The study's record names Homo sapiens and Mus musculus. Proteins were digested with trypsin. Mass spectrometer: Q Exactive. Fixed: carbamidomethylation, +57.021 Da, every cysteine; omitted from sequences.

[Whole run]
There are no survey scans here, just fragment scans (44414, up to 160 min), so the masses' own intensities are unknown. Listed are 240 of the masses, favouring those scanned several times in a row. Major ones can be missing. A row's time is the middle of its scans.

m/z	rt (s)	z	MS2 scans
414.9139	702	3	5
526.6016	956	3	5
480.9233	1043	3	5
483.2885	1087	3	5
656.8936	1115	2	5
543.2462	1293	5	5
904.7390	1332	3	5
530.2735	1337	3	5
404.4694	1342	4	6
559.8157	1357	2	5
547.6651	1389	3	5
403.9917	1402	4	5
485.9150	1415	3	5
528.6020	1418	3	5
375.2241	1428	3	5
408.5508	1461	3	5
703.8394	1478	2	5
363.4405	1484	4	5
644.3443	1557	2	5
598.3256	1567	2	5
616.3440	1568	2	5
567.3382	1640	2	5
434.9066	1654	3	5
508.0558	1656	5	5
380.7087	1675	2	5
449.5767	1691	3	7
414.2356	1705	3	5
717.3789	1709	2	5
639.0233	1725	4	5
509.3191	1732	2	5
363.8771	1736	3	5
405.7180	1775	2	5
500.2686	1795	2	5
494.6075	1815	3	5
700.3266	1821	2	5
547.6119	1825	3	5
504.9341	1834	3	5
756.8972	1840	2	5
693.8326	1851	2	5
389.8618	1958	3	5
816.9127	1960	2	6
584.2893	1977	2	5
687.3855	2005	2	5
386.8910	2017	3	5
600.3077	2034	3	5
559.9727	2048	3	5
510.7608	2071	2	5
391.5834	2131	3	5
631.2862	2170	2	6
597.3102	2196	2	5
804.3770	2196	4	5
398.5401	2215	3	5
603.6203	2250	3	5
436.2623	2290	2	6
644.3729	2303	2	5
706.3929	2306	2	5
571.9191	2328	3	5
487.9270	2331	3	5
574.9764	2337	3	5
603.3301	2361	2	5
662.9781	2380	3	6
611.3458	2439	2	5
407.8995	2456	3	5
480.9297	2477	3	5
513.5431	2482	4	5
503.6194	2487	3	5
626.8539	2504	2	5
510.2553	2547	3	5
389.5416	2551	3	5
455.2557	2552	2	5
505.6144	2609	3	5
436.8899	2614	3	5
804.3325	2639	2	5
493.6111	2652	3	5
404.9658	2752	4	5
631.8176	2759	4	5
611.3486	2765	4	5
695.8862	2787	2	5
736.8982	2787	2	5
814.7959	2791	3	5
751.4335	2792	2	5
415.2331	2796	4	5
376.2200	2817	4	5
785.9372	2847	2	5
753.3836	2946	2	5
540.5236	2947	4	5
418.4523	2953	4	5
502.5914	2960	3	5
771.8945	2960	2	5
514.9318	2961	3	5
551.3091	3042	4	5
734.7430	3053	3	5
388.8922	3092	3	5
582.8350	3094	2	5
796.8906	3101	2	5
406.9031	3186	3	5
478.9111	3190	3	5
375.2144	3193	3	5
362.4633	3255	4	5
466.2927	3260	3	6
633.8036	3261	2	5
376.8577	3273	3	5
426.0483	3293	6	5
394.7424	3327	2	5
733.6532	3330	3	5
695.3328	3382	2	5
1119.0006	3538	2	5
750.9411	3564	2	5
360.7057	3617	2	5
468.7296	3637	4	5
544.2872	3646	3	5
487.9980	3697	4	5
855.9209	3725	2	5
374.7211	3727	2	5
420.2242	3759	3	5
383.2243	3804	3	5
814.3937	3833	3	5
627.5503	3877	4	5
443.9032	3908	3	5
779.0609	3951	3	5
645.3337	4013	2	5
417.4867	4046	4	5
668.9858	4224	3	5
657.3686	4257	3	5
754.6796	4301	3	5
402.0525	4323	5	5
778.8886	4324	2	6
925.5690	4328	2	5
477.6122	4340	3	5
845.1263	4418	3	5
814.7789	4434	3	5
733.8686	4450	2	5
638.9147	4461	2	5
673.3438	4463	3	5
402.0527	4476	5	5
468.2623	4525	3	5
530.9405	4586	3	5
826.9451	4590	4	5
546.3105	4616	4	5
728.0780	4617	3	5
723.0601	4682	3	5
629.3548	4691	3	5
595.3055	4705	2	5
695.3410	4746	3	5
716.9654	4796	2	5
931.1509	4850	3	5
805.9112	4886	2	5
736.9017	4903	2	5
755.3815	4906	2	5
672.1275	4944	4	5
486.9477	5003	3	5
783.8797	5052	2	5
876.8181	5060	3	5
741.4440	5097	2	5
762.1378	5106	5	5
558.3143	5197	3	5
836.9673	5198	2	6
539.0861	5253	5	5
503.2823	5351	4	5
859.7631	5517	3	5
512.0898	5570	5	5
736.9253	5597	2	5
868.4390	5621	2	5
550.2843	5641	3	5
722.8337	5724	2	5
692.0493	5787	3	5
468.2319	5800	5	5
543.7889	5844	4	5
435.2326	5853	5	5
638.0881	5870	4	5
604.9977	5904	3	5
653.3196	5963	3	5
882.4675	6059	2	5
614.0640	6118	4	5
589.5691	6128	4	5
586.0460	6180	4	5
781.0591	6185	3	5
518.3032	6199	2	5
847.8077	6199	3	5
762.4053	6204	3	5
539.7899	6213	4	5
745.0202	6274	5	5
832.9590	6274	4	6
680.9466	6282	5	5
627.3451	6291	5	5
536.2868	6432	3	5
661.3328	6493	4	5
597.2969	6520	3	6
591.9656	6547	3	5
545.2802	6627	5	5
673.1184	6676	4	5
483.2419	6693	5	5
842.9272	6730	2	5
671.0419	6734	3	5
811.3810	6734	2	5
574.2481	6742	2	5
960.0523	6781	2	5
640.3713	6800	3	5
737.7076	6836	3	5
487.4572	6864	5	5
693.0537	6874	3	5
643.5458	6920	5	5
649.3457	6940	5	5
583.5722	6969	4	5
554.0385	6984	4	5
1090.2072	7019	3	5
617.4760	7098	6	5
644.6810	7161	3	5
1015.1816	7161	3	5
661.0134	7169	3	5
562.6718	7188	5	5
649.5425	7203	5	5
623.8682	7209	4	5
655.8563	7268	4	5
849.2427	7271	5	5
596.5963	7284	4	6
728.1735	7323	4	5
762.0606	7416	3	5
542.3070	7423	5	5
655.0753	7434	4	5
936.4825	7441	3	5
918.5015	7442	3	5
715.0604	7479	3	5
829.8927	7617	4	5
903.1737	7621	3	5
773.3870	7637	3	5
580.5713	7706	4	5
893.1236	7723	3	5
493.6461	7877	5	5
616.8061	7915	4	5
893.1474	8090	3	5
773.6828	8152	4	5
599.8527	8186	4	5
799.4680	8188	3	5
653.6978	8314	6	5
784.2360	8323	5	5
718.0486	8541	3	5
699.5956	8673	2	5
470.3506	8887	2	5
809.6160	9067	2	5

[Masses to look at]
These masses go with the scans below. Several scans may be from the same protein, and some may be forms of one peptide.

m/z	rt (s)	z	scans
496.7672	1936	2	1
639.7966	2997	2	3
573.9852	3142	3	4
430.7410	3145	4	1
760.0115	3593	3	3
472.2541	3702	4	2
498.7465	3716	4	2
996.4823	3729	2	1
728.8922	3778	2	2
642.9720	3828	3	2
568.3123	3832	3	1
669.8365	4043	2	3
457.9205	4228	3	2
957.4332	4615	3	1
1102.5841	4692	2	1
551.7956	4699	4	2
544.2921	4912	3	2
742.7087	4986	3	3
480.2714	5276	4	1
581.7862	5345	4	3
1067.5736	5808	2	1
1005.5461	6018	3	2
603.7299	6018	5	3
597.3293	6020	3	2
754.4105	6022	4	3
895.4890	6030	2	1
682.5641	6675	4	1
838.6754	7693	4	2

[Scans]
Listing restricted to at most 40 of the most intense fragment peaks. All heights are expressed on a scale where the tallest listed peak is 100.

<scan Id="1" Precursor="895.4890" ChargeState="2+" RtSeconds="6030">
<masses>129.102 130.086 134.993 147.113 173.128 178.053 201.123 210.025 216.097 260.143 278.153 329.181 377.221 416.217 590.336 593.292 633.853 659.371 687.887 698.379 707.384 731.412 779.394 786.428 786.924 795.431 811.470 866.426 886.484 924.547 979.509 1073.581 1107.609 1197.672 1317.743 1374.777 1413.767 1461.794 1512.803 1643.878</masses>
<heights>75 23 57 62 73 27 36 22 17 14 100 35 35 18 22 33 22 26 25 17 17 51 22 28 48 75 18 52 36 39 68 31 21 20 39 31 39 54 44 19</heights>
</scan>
What it could be:
- SIQSGPLKISSVSEVMK (prob. 99%)
Source protein: MICOS complex subunit MIC60 (IMMT, Q16891)
Fragment assignments: 129.10 -> y1-H2O; 130.09 -> y1-NH3; 147.11 -> y1; 173.13 -> a2; 201.12 -> b2; 216.10 -> internal-QS; 260.14 -> y2-H2O; 278.15 -> y2; 329.18 -> b3; 377.22 -> y3; 416.22 -> b4; 590.34 -> b12-H2O(2+); 593.29 -> y5; 633.85 -> b13-H2O(2+); 659.37 -> y12(2+); 687.89 -> y13(2+); 698.38 -> b14-H2O(2+); 707.38 -> b14(2+); 731.41 -> y14(2+); 779.39 -> y7; 786.43 -> y15-H2O(2+); 786.92 -> y15-NH3(2+); 795.43 -> y15(2+); 811.47 -> b8; 866.43 -> y8; 886.48 -> p-H2O(2+); 924.55 -> b9; 979.51 -> y9; 1107.61 -> y10; 1197.67 -> b12; 1317.74 -> y12; 1374.78 -> y13; 1413.77 -> b14; 1461.79 -> y14; 1512.80 -> b15; 1643.88 -> b16

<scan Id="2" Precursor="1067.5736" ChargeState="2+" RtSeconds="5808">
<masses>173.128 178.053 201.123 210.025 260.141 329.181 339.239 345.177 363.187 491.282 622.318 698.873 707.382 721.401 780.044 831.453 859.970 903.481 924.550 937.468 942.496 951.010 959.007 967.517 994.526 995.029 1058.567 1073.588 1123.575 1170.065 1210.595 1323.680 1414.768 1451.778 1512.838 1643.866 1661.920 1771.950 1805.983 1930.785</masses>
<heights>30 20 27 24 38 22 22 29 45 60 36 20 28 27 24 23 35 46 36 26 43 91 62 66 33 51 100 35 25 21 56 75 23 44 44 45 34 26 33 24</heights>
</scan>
Compared with scan 1, the neutral mass is about 344.17 Da heavier. The peaks in common include scan 1's b2, b3, b9, b14(2+) and b16. Shifted by that mass: that scan's y1 to 491.28 (y4 here), y2 to 622.32 (y5 here), y3 to 721.40 (y6 here), y5 to 937.47 (y8 here), y7 to 1123.58 (y10 here).
What it could be:
- SIQSGPLKISSVSEVMKESK (prob. 99%)
Source protein: MICOS complex subunit MIC60 (IMMT, Q16891)
Fragment assignments: 173.13 -> a2; 201.12 -> b2; 260.14 -> internal-MK; 329.18 -> b3; 339.24 -> internal-PLK; 345.18 -> y3-H2O; 363.19 -> y3; 491.28 -> y4; 622.32 -> y5; 698.87 -> b14-NH3(2+); 707.38 -> b14(2+); 721.40 -> y6; 831.45 -> y15(2+); 859.97 -> y16(2+); 903.48 -> y17(2+); 924.55 -> b9; 937.47 -> y8; 942.50 -> b18-NH3(2+); 951.01 -> b18(2+); 959.01 -> y18-NH3(2+); 967.52 -> y18(2+); 994.53 -> b19(2+); 995.03 -> b19(2+) iso1; 1058.57 -> p-H2O(2+); 1123.58 -> y10; 1210.60 -> y11; 1323.68 -> y12; 1451.78 -> y13; 1512.84 -> b15; 1643.87 -> b16; 1661.92 -> y15; 1771.95 -> b17; 1805.98 -> y17

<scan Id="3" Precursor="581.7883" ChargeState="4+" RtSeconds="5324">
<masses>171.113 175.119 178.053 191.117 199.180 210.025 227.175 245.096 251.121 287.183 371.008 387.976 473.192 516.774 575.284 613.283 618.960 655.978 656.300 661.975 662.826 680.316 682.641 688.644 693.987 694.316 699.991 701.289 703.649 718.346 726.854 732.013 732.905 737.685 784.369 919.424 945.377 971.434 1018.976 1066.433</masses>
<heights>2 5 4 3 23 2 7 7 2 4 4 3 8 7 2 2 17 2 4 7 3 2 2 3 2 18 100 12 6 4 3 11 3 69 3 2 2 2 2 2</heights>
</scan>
What it could be:
- ILNEMRDQYEQMAEKNRR (prob. 99%)
Source protein: Keratin, type I cytoskeletal 16 (KRT16, P08779) (or a close relative), a common contaminant
Fragment assignments: 175.12 -> y1; 199.18 -> a2; 227.18 -> b2; 287.18 -> y4(2+); 516.77 -> y8(2+); 575.28 -> y13(3+); 618.96 -> y14(3+); 661.98 -> y15(3+); 662.83 -> y10(2+); 699.99 -> y16(3+); 718.35 -> y11-NH3(2+); 726.85 -> y11(2+); 737.69 -> y17(3+); 784.37 -> y12(2+); 919.42 -> y14-NH3(2+)

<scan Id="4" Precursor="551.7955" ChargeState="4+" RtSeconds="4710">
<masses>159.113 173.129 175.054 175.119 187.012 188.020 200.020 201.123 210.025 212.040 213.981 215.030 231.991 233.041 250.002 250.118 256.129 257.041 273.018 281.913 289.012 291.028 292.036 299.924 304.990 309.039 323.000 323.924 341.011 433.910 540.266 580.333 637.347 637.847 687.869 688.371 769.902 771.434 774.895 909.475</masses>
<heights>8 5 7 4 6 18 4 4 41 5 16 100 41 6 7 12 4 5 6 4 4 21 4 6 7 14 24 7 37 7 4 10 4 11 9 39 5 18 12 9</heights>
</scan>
What it could be:
- ISSVSEVMKESKQPASQLQK (prob. 60%)
Source protein: MICOS complex subunit MIC60 (IMMT, Q16891), if the peptide is right
Fragment assignments: 173.13 -> a2; 201.12 -> b2; 771.43 -> y7; 909.48 -> y16(2+)

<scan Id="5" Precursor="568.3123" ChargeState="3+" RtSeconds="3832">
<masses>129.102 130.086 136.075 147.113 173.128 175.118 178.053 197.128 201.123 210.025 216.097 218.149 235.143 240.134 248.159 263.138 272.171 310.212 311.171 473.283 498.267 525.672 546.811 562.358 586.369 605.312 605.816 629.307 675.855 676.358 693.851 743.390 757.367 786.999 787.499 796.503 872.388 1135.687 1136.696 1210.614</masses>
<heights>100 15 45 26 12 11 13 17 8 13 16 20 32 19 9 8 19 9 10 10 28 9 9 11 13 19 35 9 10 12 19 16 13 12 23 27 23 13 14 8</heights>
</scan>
What it could be:
- [Gln->pyro-Glu]-QKLEEKRAFDSAVAK (prob. 90%)
Source protein: MICOS complex subunit MIC60 (IMMT, Q16891)
Fragment assignments: 129.10 -> y1-H2O; 130.09 -> y1-NH3; 147.11 -> y1; 201.12 -> y2-NH3; 218.15 -> y2; 240.13 -> b2; 546.81 -> y10(2+); 605.82 -> b10-H2O(2+); 675.86 -> y12(2+); 676.36 -> y12(2+) iso1; 693.85 -> b12(2+); 743.39 -> b13(2+); 1210.61 -> b10-H2O
Likely co-fragmented peptide: KPVLKPNKPLILANR [z=3] - 175.12 -> y1; 473.28 -> y4; 586.37 -> y5; 796.50 -> y7; 1135.69 -> y10

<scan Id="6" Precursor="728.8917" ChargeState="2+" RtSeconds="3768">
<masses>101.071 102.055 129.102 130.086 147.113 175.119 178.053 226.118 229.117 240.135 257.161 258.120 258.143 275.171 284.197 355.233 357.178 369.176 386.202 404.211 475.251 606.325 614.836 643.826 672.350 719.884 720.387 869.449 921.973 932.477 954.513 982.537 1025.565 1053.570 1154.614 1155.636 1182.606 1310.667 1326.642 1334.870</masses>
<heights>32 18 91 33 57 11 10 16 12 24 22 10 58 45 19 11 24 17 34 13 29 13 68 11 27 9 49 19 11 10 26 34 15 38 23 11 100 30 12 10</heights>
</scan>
What it could be:
- IDQLNRELAEQK (prob. 99%)
Source protein: MICOS complex subunit MIC60 (IMMT, Q16891)
Fragment assignments: 101.07 -> imm. Q; 102.06 -> imm. E; 129.10 -> y1-H2O; 130.09 -> y1-NH3; 147.11 -> y1; 229.12 -> b2; 257.16 -> y2-H2O; 258.14 -> y2-NH3; 275.17 -> y2; 357.18 -> b3; 386.20 -> y3-H2O; 404.21 -> y3; 475.25 -> y4; 606.33 -> y10-NH3(2+); 614.84 -> y10(2+); 672.35 -> y11(2+); 719.88 -> p-H2O(2+); 720.39 -> p-NH3(2+); 869.45 -> b7; 982.54 -> b8; 1053.57 -> b9; 1154.61 -> a10; 1182.61 -> b10; 1310.67 -> b11

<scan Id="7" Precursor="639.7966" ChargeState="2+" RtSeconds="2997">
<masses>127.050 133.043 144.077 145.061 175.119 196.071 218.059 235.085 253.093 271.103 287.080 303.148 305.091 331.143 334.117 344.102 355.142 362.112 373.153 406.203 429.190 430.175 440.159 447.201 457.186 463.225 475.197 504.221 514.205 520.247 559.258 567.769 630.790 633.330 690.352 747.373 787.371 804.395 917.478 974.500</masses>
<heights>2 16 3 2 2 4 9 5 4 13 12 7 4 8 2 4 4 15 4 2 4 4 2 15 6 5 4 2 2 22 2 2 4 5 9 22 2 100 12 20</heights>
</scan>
What it could be:
- GSCGIGGGIGGGSSR (prob. 99%)
Source protein: Keratin, type I cytoskeletal 16 (KRT16, P08779) (or a close relative), a common contaminant
Fragment assignments: 127.05 -> b2-H2O; 133.04 -> imm. C(cam); 145.06 -> b2; 175.12 -> y1; 218.06 -> internal-CG; 287.08 -> b3-H2O; 305.09 -> b3; 331.14 -> internal-CGI; 334.12 -> a4; 344.10 -> b4-H2O; 362.11 -> b4; 406.20 -> y4; 447.20 -> a5; 457.19 -> b5-H2O; 463.23 -> y5; 475.20 -> b5; 514.21 -> b6-H2O; 520.25 -> y6; 559.26 -> y13-NH3(2+); 567.77 -> y13(2+); 630.79 -> p-H2O(2+); 633.33 -> y7; 690.35 -> y8; 747.37 -> y9; 787.37 -> y10-NH3; 804.40 -> y10; 917.48 -> y11; 974.50 -> y12

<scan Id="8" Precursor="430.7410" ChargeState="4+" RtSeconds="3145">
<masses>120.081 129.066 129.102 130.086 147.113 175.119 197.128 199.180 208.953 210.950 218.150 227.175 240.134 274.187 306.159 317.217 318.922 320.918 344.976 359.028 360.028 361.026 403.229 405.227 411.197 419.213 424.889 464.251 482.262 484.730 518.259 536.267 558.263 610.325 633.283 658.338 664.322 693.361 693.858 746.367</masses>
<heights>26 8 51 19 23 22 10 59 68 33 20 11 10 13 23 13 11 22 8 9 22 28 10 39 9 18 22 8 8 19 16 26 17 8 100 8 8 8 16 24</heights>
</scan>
What it could be:
- QKLEEKRAFDSAVAK (prob. 60%)
Source protein: MICOS complex subunit MIC60 (IMMT, Q16891), if the peptide is right
Fragment assignments: 120.08 -> b2-H2O(2+); 129.10 -> y1-H2O; 130.09 -> y1-NH3; 147.11 -> y1; 218.15 -> y2; 240.13 -> b2-NH3; 306.16 -> b5-NH3(2+); 317.22 -> y3; 482.26 -> b4-NH3; 610.33 -> b5-H2O; 658.34 -> b11-NH3(2+); 693.36 -> b12-H2O(2+); 693.86 -> b12-NH3(2+)
Likely co-fragmented peptide: LIDDEVR [z=2] - 175.12 -> y1; 227.18 -> b2; 274.19 -> y2; 403.23 -> y3; 518.26 -> y4; 633.28 -> y5; 746.37 -> y6

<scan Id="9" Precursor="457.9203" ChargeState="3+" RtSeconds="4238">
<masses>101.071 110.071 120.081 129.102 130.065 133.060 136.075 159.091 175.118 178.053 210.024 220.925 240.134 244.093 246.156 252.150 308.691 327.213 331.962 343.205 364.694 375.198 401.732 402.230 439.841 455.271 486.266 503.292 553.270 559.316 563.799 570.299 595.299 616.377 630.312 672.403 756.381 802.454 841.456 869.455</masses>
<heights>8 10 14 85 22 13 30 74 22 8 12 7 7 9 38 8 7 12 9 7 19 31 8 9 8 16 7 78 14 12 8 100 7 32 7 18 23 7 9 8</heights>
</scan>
What it could be:
- RVAQDWLKEAR (prob. 99%)
Source protein: MICOS complex subunit MIC60 (IMMT, Q16891)
Fragment assignments: 101.07 -> imm. Q; 120.08 -> b2-NH3(2+); 159.09 -> imm. W; 175.12 -> y1; 244.09 -> internal-QD; 246.16 -> y2; 252.15 -> y4(2+); 308.69 -> y5(2+); 327.21 -> b3; 375.20 -> y3; 401.73 -> y6(2+); 455.27 -> b4; 486.27 -> y4-NH3; 503.29 -> y4; 553.27 -> b5-NH3; 563.80 -> b9(2+); 570.30 -> b5; 616.38 -> y5; 756.38 -> b6; 802.45 -> y6; 869.46 -> b7

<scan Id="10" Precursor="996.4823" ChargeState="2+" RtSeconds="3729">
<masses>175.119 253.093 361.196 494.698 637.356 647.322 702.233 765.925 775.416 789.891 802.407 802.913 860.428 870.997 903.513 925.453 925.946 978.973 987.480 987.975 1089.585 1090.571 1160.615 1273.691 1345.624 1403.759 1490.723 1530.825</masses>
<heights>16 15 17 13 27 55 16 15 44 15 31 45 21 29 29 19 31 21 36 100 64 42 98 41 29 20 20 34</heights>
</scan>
What it could be:
- AAMDNSEIAGEKKSAQWR (prob. 99%)
Source protein: MICOS complex subunit MIC60 (IMMT, Q16891)
Fragment assignments: 175.12 -> y1; 361.20 -> y2; 637.36 -> y11(2+); 647.32 -> y5; 702.23 -> b7-NH3; 775.42 -> y6; 802.41 -> y14(2+); 802.91 -> y14(2+) iso1; 903.51 -> y7; 925.45 -> y16(2+); 987.48 -> p-H2O(2+); 987.98 -> p-NH3(2+); 1089.59 -> y9; 1160.62 -> y10; 1273.69 -> y11; 1345.62 -> b13

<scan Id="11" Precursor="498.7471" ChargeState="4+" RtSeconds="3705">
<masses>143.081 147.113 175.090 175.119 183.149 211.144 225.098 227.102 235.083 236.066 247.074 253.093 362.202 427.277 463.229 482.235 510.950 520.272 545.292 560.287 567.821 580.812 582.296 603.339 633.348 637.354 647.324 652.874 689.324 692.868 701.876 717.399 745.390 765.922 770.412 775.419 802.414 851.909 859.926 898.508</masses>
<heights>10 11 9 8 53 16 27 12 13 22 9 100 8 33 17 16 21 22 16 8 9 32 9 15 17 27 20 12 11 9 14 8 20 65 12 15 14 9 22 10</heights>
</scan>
The same neutral mass as scan 10, at another charge and at about the same time. The peaks in common include that scan's y1, y5, y6, y11(2+) and y14(2+).
What it could be:
- AAMDNSEIAGEKKSAQWR (prob. 99%)
Source protein: MICOS complex subunit MIC60 (IMMT, Q16891)
Fragment assignments: 143.08 -> b2; 175.12 -> y1; 545.29 -> y9(2+); 580.81 -> y10(2+); 637.35 -> y11(2+); 647.32 -> y5; 692.87 -> y12-H2O(2+); 701.88 -> y12(2+); 745.39 -> y13(2+); 775.42 -> y6; 802.41 -> y14(2+); 859.93 -> y15(2+)
Likely co-fragmented peptide: DHPLPEVAHVKHLSASQK [z=4] - 147.11 -> y1; 253.09 -> b2; 362.20 -> y3; 463.23 -> b4; 520.27 -> y5; 689.32 -> b6; 770.41 -> y7; 898.51 -> y8

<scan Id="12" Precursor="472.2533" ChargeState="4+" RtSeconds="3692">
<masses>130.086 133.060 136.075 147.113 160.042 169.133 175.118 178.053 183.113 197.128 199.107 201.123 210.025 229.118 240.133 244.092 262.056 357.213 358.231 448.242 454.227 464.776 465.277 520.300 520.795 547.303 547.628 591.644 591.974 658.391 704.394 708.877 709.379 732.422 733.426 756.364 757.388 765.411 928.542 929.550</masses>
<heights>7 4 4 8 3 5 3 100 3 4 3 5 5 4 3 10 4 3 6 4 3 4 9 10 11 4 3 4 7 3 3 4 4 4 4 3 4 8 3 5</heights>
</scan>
Against scan 6, this peptide measures about 429.22 Da heavier. The peaks in common include scan 6's b2 and y1. Moved by the same mass: that scan's y2 to 704.39 (y6 here).
What it could be:
- IDQLNRELAEQKATEK (prob. 90%)
Source protein: MICOS complex subunit MIC60 (IMMT, Q16891)
Fragment assignments: 130.09 -> y1-NH3; 147.11 -> y1; 201.12 -> a2; 229.12 -> b2; 448.24 -> y4; 591.64 -> y15(3+); 591.97 -> y15(3+) iso1; 704.39 -> y6; 708.88 -> y12(2+); 709.38 -> y12(2+) iso1; 765.41 -> y13(2+)

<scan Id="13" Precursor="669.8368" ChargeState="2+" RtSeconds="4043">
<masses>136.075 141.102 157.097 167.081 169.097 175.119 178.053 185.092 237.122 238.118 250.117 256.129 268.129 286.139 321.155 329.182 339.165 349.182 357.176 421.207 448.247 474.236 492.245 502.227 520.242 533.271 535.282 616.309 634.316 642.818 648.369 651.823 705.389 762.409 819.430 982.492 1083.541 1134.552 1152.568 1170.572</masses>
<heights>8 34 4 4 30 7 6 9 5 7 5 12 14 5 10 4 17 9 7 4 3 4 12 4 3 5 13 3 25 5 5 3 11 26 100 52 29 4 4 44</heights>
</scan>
What it could be:
- APSTYGGGLSVSSR (prob. 99%)
Source protein: Keratin, type I cytoskeletal 16 (KRT16, P08779) (or a close relative), a common contaminant
Fragment assignments: 136.08 -> imm. Y; 141.10 -> a2; 157.10 -> internal-PS-CO; 167.08 -> internal-PS-H2O; 169.10 -> b2; 175.12 -> y1; 185.09 -> internal-PS; 238.12 -> b3-H2O; 256.13 -> b3; 268.13 -> internal-PST-H2O; 286.14 -> internal-PST; 329.18 -> a4; 339.17 -> b4-H2O; 349.18 -> y3; 357.18 -> b4; 448.25 -> y4; 492.25 -> a5; 502.23 -> b5-H2O; 520.24 -> b5; 533.27 -> y11-H2O(2+); 535.28 -> y5; 634.32 -> y13(2+); 648.37 -> y6; 705.39 -> y7; 762.41 -> y8; 819.43 -> y9; 982.49 -> y10; 1083.54 -> y11; 1152.57 -> y12-H2O; 1170.57 -> y12

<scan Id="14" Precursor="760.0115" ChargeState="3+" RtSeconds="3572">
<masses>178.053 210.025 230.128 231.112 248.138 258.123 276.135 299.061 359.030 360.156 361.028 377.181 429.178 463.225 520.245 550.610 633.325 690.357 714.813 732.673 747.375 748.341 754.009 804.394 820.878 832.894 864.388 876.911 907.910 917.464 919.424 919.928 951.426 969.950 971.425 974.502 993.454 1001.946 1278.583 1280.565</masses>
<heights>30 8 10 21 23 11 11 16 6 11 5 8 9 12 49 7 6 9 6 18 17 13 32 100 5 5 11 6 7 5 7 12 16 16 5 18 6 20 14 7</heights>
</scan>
Against scan 7, this peptide measures about 999.43 Da heavier. Shared peaks include scan 7's y5, y6, y7, y8, y9, y10 and y12.
What it could be:
- QFTSSSSM[Oxidation]KGSCGIGGGIGGGSSR (prob. 99%)
Source protein: Keratin, type I cytoskeletal 16 (KRT16, P08779) (or a close relative), a common contaminant
Fragment assignments: 248.14 -> a2; 258.12 -> b2-H2O; 276.14 -> b2; 360.16 -> b3-NH3; 377.18 -> b3; 463.23 -> y5; 520.25 -> y6; 633.33 -> y7; 690.36 -> y8; 747.38 -> y9; 754.01 -> p-H2O(3+); 804.39 -> y10; 820.88 -> y18(2+); 864.39 -> y19(2+); 907.91 -> y20(2+); 919.42 -> y21-CH4SO(2+); 919.93 -> y21-CH4SO(2+) iso1; 951.43 -> y21(2+); 969.95 -> y22-CH4SO(2+); 974.50 -> y12; 1001.95 -> y22(2+); 1278.58 -> y15

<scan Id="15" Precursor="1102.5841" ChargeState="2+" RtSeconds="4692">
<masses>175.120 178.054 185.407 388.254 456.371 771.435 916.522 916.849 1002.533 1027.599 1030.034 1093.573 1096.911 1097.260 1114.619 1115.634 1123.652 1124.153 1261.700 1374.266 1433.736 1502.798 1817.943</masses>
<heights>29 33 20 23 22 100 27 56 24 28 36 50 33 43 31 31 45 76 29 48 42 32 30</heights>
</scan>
What it could be:
- ISSVSEVMKESKQPASQLQK (prob. 90%)
Source protein: MICOS complex subunit MIC60 (IMMT, Q16891)
Fragment assignments: 388.25 -> y3; 771.44 -> y7; 1002.53 -> y18(2+); 1027.60 -> y9; 1093.57 -> p-H2O(2+); 1114.62 -> y10; 1433.74 -> b13; 1502.80 -> y13; 1817.94 -> y16

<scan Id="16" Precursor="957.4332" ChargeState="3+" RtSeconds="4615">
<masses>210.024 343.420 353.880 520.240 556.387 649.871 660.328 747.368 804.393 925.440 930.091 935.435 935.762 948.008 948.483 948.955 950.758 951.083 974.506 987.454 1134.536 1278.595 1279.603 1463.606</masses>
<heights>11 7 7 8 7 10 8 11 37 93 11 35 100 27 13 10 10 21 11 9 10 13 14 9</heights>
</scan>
What it could be:
- TTCSRQFTSSSSMKGSCGIGGGIGGGSSR with an M+3 precursor (prob. 55%)
Source protein: Keratin, type I cytoskeletal 16 (KRT16, P08779) (or a close relative), a common contaminant, if the peptide is right
Fragment assignments: 520.24 -> y6; 747.37 -> y9; 804.39 -> y10; 950.76 -> p-NH3(3+); 974.51 -> y12; 1134.54 -> y13; 1278.60 -> y15; 1279.60 -> y15 iso1

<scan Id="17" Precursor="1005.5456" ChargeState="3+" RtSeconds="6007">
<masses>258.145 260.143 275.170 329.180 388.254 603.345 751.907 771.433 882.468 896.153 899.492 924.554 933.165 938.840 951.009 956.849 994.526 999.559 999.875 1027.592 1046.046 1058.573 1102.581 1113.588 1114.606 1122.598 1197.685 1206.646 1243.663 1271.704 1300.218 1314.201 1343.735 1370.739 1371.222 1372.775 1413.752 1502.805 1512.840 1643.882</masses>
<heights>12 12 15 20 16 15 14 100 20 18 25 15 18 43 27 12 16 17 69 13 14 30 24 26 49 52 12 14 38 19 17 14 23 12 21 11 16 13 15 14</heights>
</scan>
Compared with scan 15, the neutral mass is about 810.46 Da heavier. The peaks in common include that scan's y3, y7, y9, y10 and y13.
What it could be:
- SIQSGPLKISSVSEVMKESKQPASQLQK (prob. 99%)
Source protein: MICOS complex subunit MIC60 (IMMT, Q16891)
Fragment assignments: 258.15 -> y2-NH3; 260.14 -> internal-MK; 275.17 -> y2; 329.18 -> b3; 388.25 -> y3; 603.35 -> y5; 751.91 -> y13(2+); 771.43 -> y7; 882.47 -> y8-NH3; 896.15 -> y25(3+); 899.49 -> y8; 924.55 -> b9; 938.84 -> y26(3+); 951.01 -> b18(2+); 994.53 -> b19(2+); 999.56 -> p-H2O(3+); 999.88 -> p-NH3(3+); 1027.59 -> y9; 1046.05 -> y19(2+); 1058.57 -> b20(2+); 1102.58 -> y20(2+); 1113.59 -> b21-H2O(2+); 1114.61 -> y10; 1122.60 -> b21(2+); 1197.69 -> b12; 1206.65 -> b23(2+); 1243.66 -> y11; 1271.70 -> y23(2+); 1300.22 -> y24(2+); 1314.20 -> b25(2+); 1343.74 -> y25(2+); 1370.74 -> b26(2+); 1413.75 -> b14; 1502.81 -> y13; 1512.84 -> b15; 1643.88 -> b16

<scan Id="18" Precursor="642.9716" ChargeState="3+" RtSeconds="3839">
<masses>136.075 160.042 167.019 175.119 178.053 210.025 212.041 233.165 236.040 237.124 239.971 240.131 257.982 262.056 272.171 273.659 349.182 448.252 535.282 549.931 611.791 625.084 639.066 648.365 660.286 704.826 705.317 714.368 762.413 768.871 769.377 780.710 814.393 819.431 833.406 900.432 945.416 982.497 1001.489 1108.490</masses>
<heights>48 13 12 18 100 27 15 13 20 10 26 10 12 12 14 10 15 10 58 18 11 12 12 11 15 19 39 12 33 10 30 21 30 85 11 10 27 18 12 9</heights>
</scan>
Relative to scan 13, the neutral mass is about 588.23 Da heavier. The peaks in common include scan 13's y1, y3, y4, y5, y6, y8, y9 and y10. Moved by the same mass: scan 13's b4 to 945.42 (b10 here), b5 to 1108.49 (b11 here).
What it could be:
- AGGSCRAPSTYGGGLSVSSR (prob. 90%)
Source protein: Keratin, type I cytoskeletal 16 (KRT16, P08779) (or a close relative), a common contaminant
Fragment assignments: 136.08 -> imm. Y; 175.12 -> y1; 349.18 -> y3; 448.25 -> y4; 535.28 -> y5; 648.37 -> y6; 660.29 -> b7; 762.41 -> y8; 819.43 -> y9; 945.42 -> b10; 982.50 -> y10; 1108.49 -> b11

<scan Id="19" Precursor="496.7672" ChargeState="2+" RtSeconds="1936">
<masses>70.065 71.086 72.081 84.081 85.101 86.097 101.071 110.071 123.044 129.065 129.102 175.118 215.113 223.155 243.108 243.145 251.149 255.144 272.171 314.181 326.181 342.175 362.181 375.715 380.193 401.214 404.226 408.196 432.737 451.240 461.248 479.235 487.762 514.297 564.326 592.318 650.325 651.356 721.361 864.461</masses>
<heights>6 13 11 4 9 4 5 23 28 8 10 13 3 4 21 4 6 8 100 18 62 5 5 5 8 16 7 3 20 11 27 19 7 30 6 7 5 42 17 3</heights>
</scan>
What it could be:
- AGGGVHIEPR (prob. 99%)
Source protein: NADH dehydrogenase [ubiquinone] 1 beta subcomplex subunit 2, mitochondrial (NDUFB2, O95178)
Fragment assignments: 70.07 -> imm. P; 72.08 -> imm. V; 86.10 -> imm. L/I; 101.07 -> a2; 110.07 -> imm. H; 129.07 -> b2; 175.12 -> y1; 215.11 -> a4; 223.16 -> internal-HI-CO; 243.11 -> b4; 251.15 -> internal-HI; 255.14 -> y2-NH3; 272.17 -> y2; 314.18 -> a5; 326.18 -> y5(2+); 342.18 -> b5; 362.18 -> internal-HIE-H2O; 375.72 -> y6(2+); 380.19 -> internal-HIE; 401.21 -> y3; 404.23 -> y7(2+); 432.74 -> y8(2+); 451.24 -> a6; 461.25 -> y9(2+); 479.24 -> b6; 487.76 -> p-H2O(2+); 514.30 -> y4; 564.33 -> a7; 592.32 -> b7; 651.36 -> y5; 721.36 -> b8; 864.46 -> y8

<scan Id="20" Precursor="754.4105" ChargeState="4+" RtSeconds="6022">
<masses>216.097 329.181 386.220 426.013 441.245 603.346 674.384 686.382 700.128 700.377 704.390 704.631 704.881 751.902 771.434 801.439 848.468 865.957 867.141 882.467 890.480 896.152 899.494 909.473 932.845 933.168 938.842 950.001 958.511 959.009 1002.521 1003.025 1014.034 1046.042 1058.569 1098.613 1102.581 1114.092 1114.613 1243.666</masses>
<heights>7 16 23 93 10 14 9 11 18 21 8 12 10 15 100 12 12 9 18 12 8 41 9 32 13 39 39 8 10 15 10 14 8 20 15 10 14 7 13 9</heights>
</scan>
Same neutral mass as scan 17, in a different charge state and at about the same time. The peaks in common include scan 17's y8, y10, y11, y13(2+), y19(2+), y20(2+), y25(3+) and y26(3+).
What it could be:
- SIQSGPLKISSVSEVMKESKQPASQLQK (prob. 99%)
Source protein: MICOS complex subunit MIC60 (IMMT, Q16891)
Fragment assignments: 216.10 -> internal-QS; 329.18 -> b3; 386.22 -> y7(2+); 441.25 -> y8-H2O(2+); 603.35 -> y5; 674.38 -> y6; 686.38 -> y12(2+); 751.90 -> y13(2+); 771.43 -> y7; 801.44 -> y14(2+); 865.96 -> y15(2+); 867.14 -> y24(3+); 882.47 -> y8-NH3; 896.15 -> y25(3+); 899.49 -> y8; 909.47 -> y16(2+); 938.84 -> y26(3+); 950.00 -> y17-H2O(2+); 959.01 -> y17(2+); 1002.52 -> y18(2+); 1003.03 -> y18(2+) iso1; 1046.04 -> y19(2+); 1058.57 -> b20(2+); 1098.61 -> b11; 1102.58 -> y20(2+); 1114.09 -> b21-NH3(2+); 1114.61 -> y10; 1243.67 -> y11

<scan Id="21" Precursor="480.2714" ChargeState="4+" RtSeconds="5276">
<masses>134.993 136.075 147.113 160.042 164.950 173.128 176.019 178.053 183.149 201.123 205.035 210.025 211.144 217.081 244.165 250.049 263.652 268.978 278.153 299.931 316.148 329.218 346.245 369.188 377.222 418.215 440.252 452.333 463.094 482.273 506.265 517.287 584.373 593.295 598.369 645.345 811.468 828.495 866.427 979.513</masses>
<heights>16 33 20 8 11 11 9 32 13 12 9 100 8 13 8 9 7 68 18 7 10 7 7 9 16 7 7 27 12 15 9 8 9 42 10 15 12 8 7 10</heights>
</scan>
Compared with scan 1, the neutral mass is about 128.09 Da heavier. Shared peaks include that scan's y1, y2, y3, y5, y8 and y9. Moved by the same mass: scan 1's b2 to 329.22 (b3 here).
What it could be:
- KSIQSGPLKISSVSEVMK (prob. 99%)
Source protein: MICOS complex subunit MIC60 (IMMT, Q16891)
Fragment assignments: 147.11 -> y1; 263.65 -> b5-H2O(2+); 278.15 -> y2; 316.15 -> internal-VSE; 329.22 -> b3; 377.22 -> y3; 440.25 -> b4-NH3; 506.27 -> y4; 593.30 -> y5; 811.47 -> b8; 866.43 -> y8; 979.51 -> y9

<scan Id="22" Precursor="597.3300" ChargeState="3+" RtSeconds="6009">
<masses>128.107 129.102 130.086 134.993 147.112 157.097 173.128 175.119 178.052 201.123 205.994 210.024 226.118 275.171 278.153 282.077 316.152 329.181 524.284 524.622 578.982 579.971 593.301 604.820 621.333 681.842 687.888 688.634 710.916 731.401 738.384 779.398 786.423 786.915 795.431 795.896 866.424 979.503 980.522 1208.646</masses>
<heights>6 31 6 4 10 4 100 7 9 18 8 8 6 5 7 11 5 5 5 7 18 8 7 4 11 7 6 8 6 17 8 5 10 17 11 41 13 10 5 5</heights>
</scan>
Same neutral mass as scan 1, in a different charge state and at about the same time. Recurring here: scan 1's y2, y5, y7, y8, y9, y13(2+), y14(2+) and y15(2+).
What it could be:
- SIQSGPLKISSVSEVMK (prob. 99%)
Source protein: MICOS complex subunit MIC60 (IMMT, Q16891)
Fragment assignments: 129.10 -> y1-H2O; 130.09 -> y1-NH3; 147.11 -> y1; 173.13 -> a2; 201.12 -> b2; 278.15 -> y2; 316.15 -> internal-VSE; 329.18 -> b3; 593.30 -> y5; 687.89 -> y13(2+); 731.40 -> y14(2+); 779.40 -> y7; 786.42 -> y15-H2O(2+); 786.92 -> y15-NH3(2+); 795.43 -> y15(2+); 866.42 -> y8; 979.50 -> y9

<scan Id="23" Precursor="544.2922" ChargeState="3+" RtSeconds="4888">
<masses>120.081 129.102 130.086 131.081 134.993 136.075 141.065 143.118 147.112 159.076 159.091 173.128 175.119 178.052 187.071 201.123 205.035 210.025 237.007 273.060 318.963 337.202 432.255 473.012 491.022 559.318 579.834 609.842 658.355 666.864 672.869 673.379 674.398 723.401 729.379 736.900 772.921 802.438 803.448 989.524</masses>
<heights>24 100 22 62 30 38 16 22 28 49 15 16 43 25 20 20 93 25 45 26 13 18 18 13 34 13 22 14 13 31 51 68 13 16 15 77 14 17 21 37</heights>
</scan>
What it could be:
- SAQWRTVEGALKER (prob. 99%)
Source protein: MICOS complex subunit MIC60 (IMMT, Q16891)
Fragment assignments: 131.08 -> a2; 141.07 -> b2-H2O; 159.08 -> b2; 159.09 -> imm. W; 175.12 -> y1; 337.20 -> y6(2+); 432.26 -> y3; 579.83 -> y10(2+); 672.87 -> y11(2+); 736.90 -> y12(2+); 802.44 -> y7

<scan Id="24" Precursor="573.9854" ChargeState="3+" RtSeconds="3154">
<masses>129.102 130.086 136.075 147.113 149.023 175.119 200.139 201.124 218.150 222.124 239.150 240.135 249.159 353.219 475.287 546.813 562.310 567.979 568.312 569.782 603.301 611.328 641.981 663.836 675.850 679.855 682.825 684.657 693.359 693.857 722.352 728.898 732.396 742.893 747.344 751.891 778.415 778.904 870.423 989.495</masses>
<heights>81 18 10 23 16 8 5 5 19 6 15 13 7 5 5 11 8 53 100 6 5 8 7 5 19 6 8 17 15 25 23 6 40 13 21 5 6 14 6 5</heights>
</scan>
Against scan 5, the neutral mass is about 17.02 Da heavier. Shared peaks include scan 5's y1, y2, y10(2+) and y12(2+). Moved by the same mass, divided by the ion's charge: that scan's b13(2+) to 751.89.
What it could be:
- QKLEEKRAFDSAVAK (prob. 99%)
Source protein: MICOS complex subunit MIC60 (IMMT, Q16891)
Fragment assignments: 129.10 -> y1-H2O; 130.09 -> y1-NH3; 147.11 -> y1; 200.14 -> y2-H2O; 201.12 -> y2-NH3; 218.15 -> y2; 239.15 -> b2-H2O; 240.14 -> b2-NH3; 353.22 -> b3-NH3; 475.29 -> y5; 546.81 -> y10(2+); 567.98 -> p-H2O(3+); 568.31 -> p-NH3(3+); 611.33 -> y11(2+); 675.85 -> y12(2+); 693.36 -> b12-H2O(2+); 693.86 -> b12-NH3(2+); 732.40 -> y13(2+); 742.89 -> b13-H2O(2+); 751.89 -> b13(2+); 778.42 -> b14-H2O(2+); 778.90 -> b14-NH3(2+)

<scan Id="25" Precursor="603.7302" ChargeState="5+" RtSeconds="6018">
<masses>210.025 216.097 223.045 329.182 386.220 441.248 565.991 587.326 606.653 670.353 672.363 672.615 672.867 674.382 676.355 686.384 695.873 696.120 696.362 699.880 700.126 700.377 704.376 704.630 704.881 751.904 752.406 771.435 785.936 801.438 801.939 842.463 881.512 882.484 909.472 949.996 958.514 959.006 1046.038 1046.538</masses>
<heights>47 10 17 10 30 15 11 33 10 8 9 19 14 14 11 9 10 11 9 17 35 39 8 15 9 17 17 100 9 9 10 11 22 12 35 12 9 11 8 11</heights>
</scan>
The same neutral mass as scan 17, at another charge and at about the same time. Shared peaks include that scan's b3, y7, y13(2+) and y19(2+).
What it could be:
- SIQSGPLKISSVSEVMKESKQPASQLQK (prob. 90%)
Source protein: MICOS complex subunit MIC60 (IMMT, Q16891)
Fragment assignments: 216.10 -> internal-QS; 329.18 -> b3; 386.22 -> y7(2+); 441.25 -> y8-H2O(2+); 606.65 -> y16(3+); 674.38 -> y6; 686.38 -> y12(2+); 751.90 -> y13(2+); 752.41 -> y13(2+) iso1; 771.44 -> y7; 801.44 -> y14(2+); 801.94 -> y14(2+) iso1; 909.47 -> y16(2+); 950.00 -> y17-H2O(2+); 959.01 -> y17(2+); 1046.04 -> y19(2+); 1046.54 -> y19(2+) iso1

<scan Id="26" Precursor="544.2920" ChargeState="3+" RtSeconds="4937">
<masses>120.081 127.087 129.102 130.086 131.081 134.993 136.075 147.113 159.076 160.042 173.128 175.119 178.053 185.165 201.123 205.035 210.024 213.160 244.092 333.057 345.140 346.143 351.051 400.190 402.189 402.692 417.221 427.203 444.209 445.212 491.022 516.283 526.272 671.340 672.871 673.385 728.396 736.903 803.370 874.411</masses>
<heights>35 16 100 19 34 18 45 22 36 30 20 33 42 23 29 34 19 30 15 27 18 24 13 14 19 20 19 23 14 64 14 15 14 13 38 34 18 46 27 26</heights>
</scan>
Same precursor as scan 23. The peaks in common include that scan's b2, y1, y11(2+) and y12(2+).
What it could be:
- SAQWRTVEGALKER (prob. 60%)
Source protein: MICOS complex subunit MIC60 (IMMT, Q16891), if the peptide is right
Fragment assignments: 131.08 -> a2; 159.08 -> b2; 175.12 -> y1; 672.87 -> y11(2+); 728.40 -> y12-NH3(2+); 736.90 -> y12(2+)

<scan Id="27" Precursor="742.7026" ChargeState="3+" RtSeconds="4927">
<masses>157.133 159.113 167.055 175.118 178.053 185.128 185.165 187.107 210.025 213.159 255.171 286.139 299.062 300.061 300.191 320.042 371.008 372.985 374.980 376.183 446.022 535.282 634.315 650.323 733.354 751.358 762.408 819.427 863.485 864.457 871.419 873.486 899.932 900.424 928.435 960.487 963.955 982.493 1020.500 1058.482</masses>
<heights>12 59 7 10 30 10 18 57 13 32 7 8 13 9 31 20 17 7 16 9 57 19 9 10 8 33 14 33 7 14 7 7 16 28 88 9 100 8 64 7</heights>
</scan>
Relative to scan 18, the neutral mass is about 299.19 Da heavier. Recurring here: that scan's y1, y5, y8, y9 and y10.
What it could be:
- SVLAGGSCRAPSTYGGGLSVSSR (prob. 99%)
Source protein: Keratin, type I cytoskeletal 16 (KRT16, P08779) (or a close relative), a common contaminant
Fragment assignments: 157.13 -> internal-LA-CO; 159.11 -> a2; 175.12 -> y1; 185.13 -> internal-LA; 185.17 -> internal-VL-CO; 187.11 -> b2; 213.16 -> internal-VL; 286.14 -> internal-PST; 300.19 -> b3; 535.28 -> y5; 634.32 -> y13(2+); 762.41 -> y8; 819.43 -> y9; 871.42 -> y17(2+); 899.93 -> y18(2+); 928.44 -> y19(2+); 963.96 -> y20(2+); 982.49 -> y10; 1020.50 -> y21(2+)

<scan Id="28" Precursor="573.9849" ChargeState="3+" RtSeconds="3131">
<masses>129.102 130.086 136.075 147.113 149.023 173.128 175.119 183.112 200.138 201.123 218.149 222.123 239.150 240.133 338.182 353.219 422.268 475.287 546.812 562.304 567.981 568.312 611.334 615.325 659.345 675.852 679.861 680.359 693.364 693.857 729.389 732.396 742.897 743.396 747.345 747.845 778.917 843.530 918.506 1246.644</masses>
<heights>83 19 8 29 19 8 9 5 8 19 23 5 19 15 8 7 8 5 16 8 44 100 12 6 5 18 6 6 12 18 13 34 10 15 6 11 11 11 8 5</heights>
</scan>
Same precursor as scan 24 and at about the same time. Shared peaks include scan 24's y1, y2, y5, y10(2+), y11(2+), y12(2+) and y13(2+).
What it could be:
- QKLEEKRAFDSAVAK (prob. 99%)
Source protein: MICOS complex subunit MIC60 (IMMT, Q16891)
Fragment assignments: 129.10 -> y1-H2O; 130.09 -> y1-NH3; 147.11 -> y1; 200.14 -> y2-H2O; 201.12 -> y2-NH3; 218.15 -> y2; 239.15 -> b2-H2O; 240.13 -> b2-NH3; 353.22 -> b3-NH3; 475.29 -> y5; 546.81 -> y10(2+); 567.98 -> p-H2O(3+); 568.31 -> p-NH3(3+); 611.33 -> y11(2+); 675.85 -> y12(2+); 693.36 -> b12-H2O(2+); 693.86 -> b12-NH3(2+); 732.40 -> y13(2+); 742.90 -> b13-H2O(2+); 743.40 -> b13-H2O(2+) iso1

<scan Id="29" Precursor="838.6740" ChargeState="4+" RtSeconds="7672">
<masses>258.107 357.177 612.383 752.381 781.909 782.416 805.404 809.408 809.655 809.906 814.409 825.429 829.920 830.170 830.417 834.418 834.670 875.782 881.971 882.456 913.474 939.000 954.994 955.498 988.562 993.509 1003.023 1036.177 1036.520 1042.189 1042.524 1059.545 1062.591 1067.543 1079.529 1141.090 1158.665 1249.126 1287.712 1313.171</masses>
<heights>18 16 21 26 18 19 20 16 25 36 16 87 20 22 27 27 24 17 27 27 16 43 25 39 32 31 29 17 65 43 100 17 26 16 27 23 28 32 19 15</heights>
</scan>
What it could be:
- VQEQELKSEFEQNLSEKLSEQELQFRR (prob. 90%)
Source protein: MICOS complex subunit MIC60 (IMMT, Q16891)
Fragment assignments: 357.18 -> b3; 781.91 -> y12(2+); 782.42 -> y12(2+) iso1; 825.43 -> y13(2+); 834.42 -> p-NH3(4+); 834.67 -> p-NH3(4+) iso1; 875.78 -> y21(3+); 881.97 -> y14(2+); 913.47 -> y22(3+); 939.00 -> y15(2+); 1003.02 -> y16(2+); 1042.19 -> y25(3+); 1042.52 -> y25(3+) iso1; 1067.54 -> y17(2+); 1141.09 -> y18(2+); 1249.13 -> y20(2+); 1313.17 -> y21(2+)

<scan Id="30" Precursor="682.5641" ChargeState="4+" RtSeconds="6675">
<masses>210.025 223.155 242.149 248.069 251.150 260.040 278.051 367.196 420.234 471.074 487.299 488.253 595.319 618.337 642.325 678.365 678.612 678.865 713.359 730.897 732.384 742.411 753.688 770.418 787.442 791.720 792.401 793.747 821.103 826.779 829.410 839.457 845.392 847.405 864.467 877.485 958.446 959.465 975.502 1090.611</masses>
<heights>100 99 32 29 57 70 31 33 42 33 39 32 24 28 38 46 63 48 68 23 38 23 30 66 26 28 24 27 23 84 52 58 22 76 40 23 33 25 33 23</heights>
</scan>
What it could be:
- SCQAAMELAKHDAEVQNMAFQYGK (prob. 60%)
Source protein: All trans-polyprenyl-diphosphate synthase PDSS2 (PDSS2, Q86YH6), if the peptide is right
Fragment assignments: 248.07 -> b2; 367.20 -> y3; 642.33 -> y5; 713.36 -> y6; 958.45 -> y8

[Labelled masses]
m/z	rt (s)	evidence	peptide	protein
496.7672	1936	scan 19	AGGGVHIEPR	NDUFB2
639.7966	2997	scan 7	GSCGIGGGIGGGSSR	KRT16 (or a close relative), a contaminant
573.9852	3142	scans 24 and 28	QKLEEKRAFDSAVAK	IMMT
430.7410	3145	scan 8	QKLEEKRAFDSAVAK (uncertain)	IMMT, if the peptide is right
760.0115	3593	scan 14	QFTSSSSM[Oxidation]KGSCGIGGGIGGGSSR	KRT16 (or a close relative), a contaminant
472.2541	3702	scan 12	IDQLNRELAEQKATEK	IMMT
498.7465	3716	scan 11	AAMDNSEIAGEKKSAQWR	IMMT
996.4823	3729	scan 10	AAMDNSEIAGEKKSAQWR	IMMT
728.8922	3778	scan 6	IDQLNRELAEQK	IMMT
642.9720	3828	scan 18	AGGSCRAPSTYGGGLSVSSR	KRT16 (or a close relative), a contaminant
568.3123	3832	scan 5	[Gln->pyro-Glu]-QKLEEKRAFDSAVAK	IMMT
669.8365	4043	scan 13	APSTYGGGLSVSSR	KRT16 (or a close relative), a contaminant
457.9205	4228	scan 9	RVAQDWLKEAR	IMMT
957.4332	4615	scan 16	TTCSRQFTSSSSMKGSCGIGGGIGGGSSR with an M+3 precursor (uncertain)	KRT16 (or a close relative), a contaminant, if the peptide is right
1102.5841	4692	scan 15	ISSVSEVMKESKQPASQLQK	IMMT
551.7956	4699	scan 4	ISSVSEVMKESKQPASQLQK (uncertain)	IMMT, if the peptide is right
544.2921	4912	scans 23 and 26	SAQWRTVEGALKER	IMMT
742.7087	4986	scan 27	SVLAGGSCRAPSTYGGGLSVSSR	KRT16 (or a close relative), a contaminant
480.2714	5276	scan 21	KSIQSGPLKISSVSEVMK	IMMT
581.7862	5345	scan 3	ILNEMRDQYEQMAEKNRR	KRT16 (or a close relative), a contaminant
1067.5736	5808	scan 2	SIQSGPLKISSVSEVMKESK	IMMT
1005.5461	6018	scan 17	SIQSGPLKISSVSEVMKESKQPASQLQK	IMMT
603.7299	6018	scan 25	SIQSGPLKISSVSEVMKESKQPASQLQK	IMMT
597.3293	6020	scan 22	SIQSGPLKISSVSEVMK	IMMT
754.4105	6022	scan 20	SIQSGPLKISSVSEVMKESKQPASQLQK	IMMT
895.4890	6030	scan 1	SIQSGPLKISSVSEVMK	IMMT
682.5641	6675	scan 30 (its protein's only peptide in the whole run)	SCQAAMELAKHDAEVQNMAFQYGK (uncertain)	PDSS2, if the peptide is right (rests on one peptide)
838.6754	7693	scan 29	VQEQELKSEFEQNLSEKLSEQELQFRR	IMMT

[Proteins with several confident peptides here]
- Scans 1, 2, 5, 6, 9, 10, 11, 12, 15, 17, 20, 21, 22, 23, 24, 25, 28 and 29: 12 peptides of MICOS complex subunit MIC60 (IMMT, Q16891). These scans cover residues 102-130, 258-284, 412-427, 437-451, 500-526 and 719-729 of its 758 residues. Scans 4, 8 and 26 may belong here too.
- Scans 3, 7, 13, 14, 18 and 27: 6 peptides of Keratin, type I cytoskeletal 16 (KRT16, P08779), a common contaminant. These scans cover residues 7-30, 33-55 and 285-302 of its 473 residues. 2 of the peptides could also come from a close relative. Scan 16 may belong here too.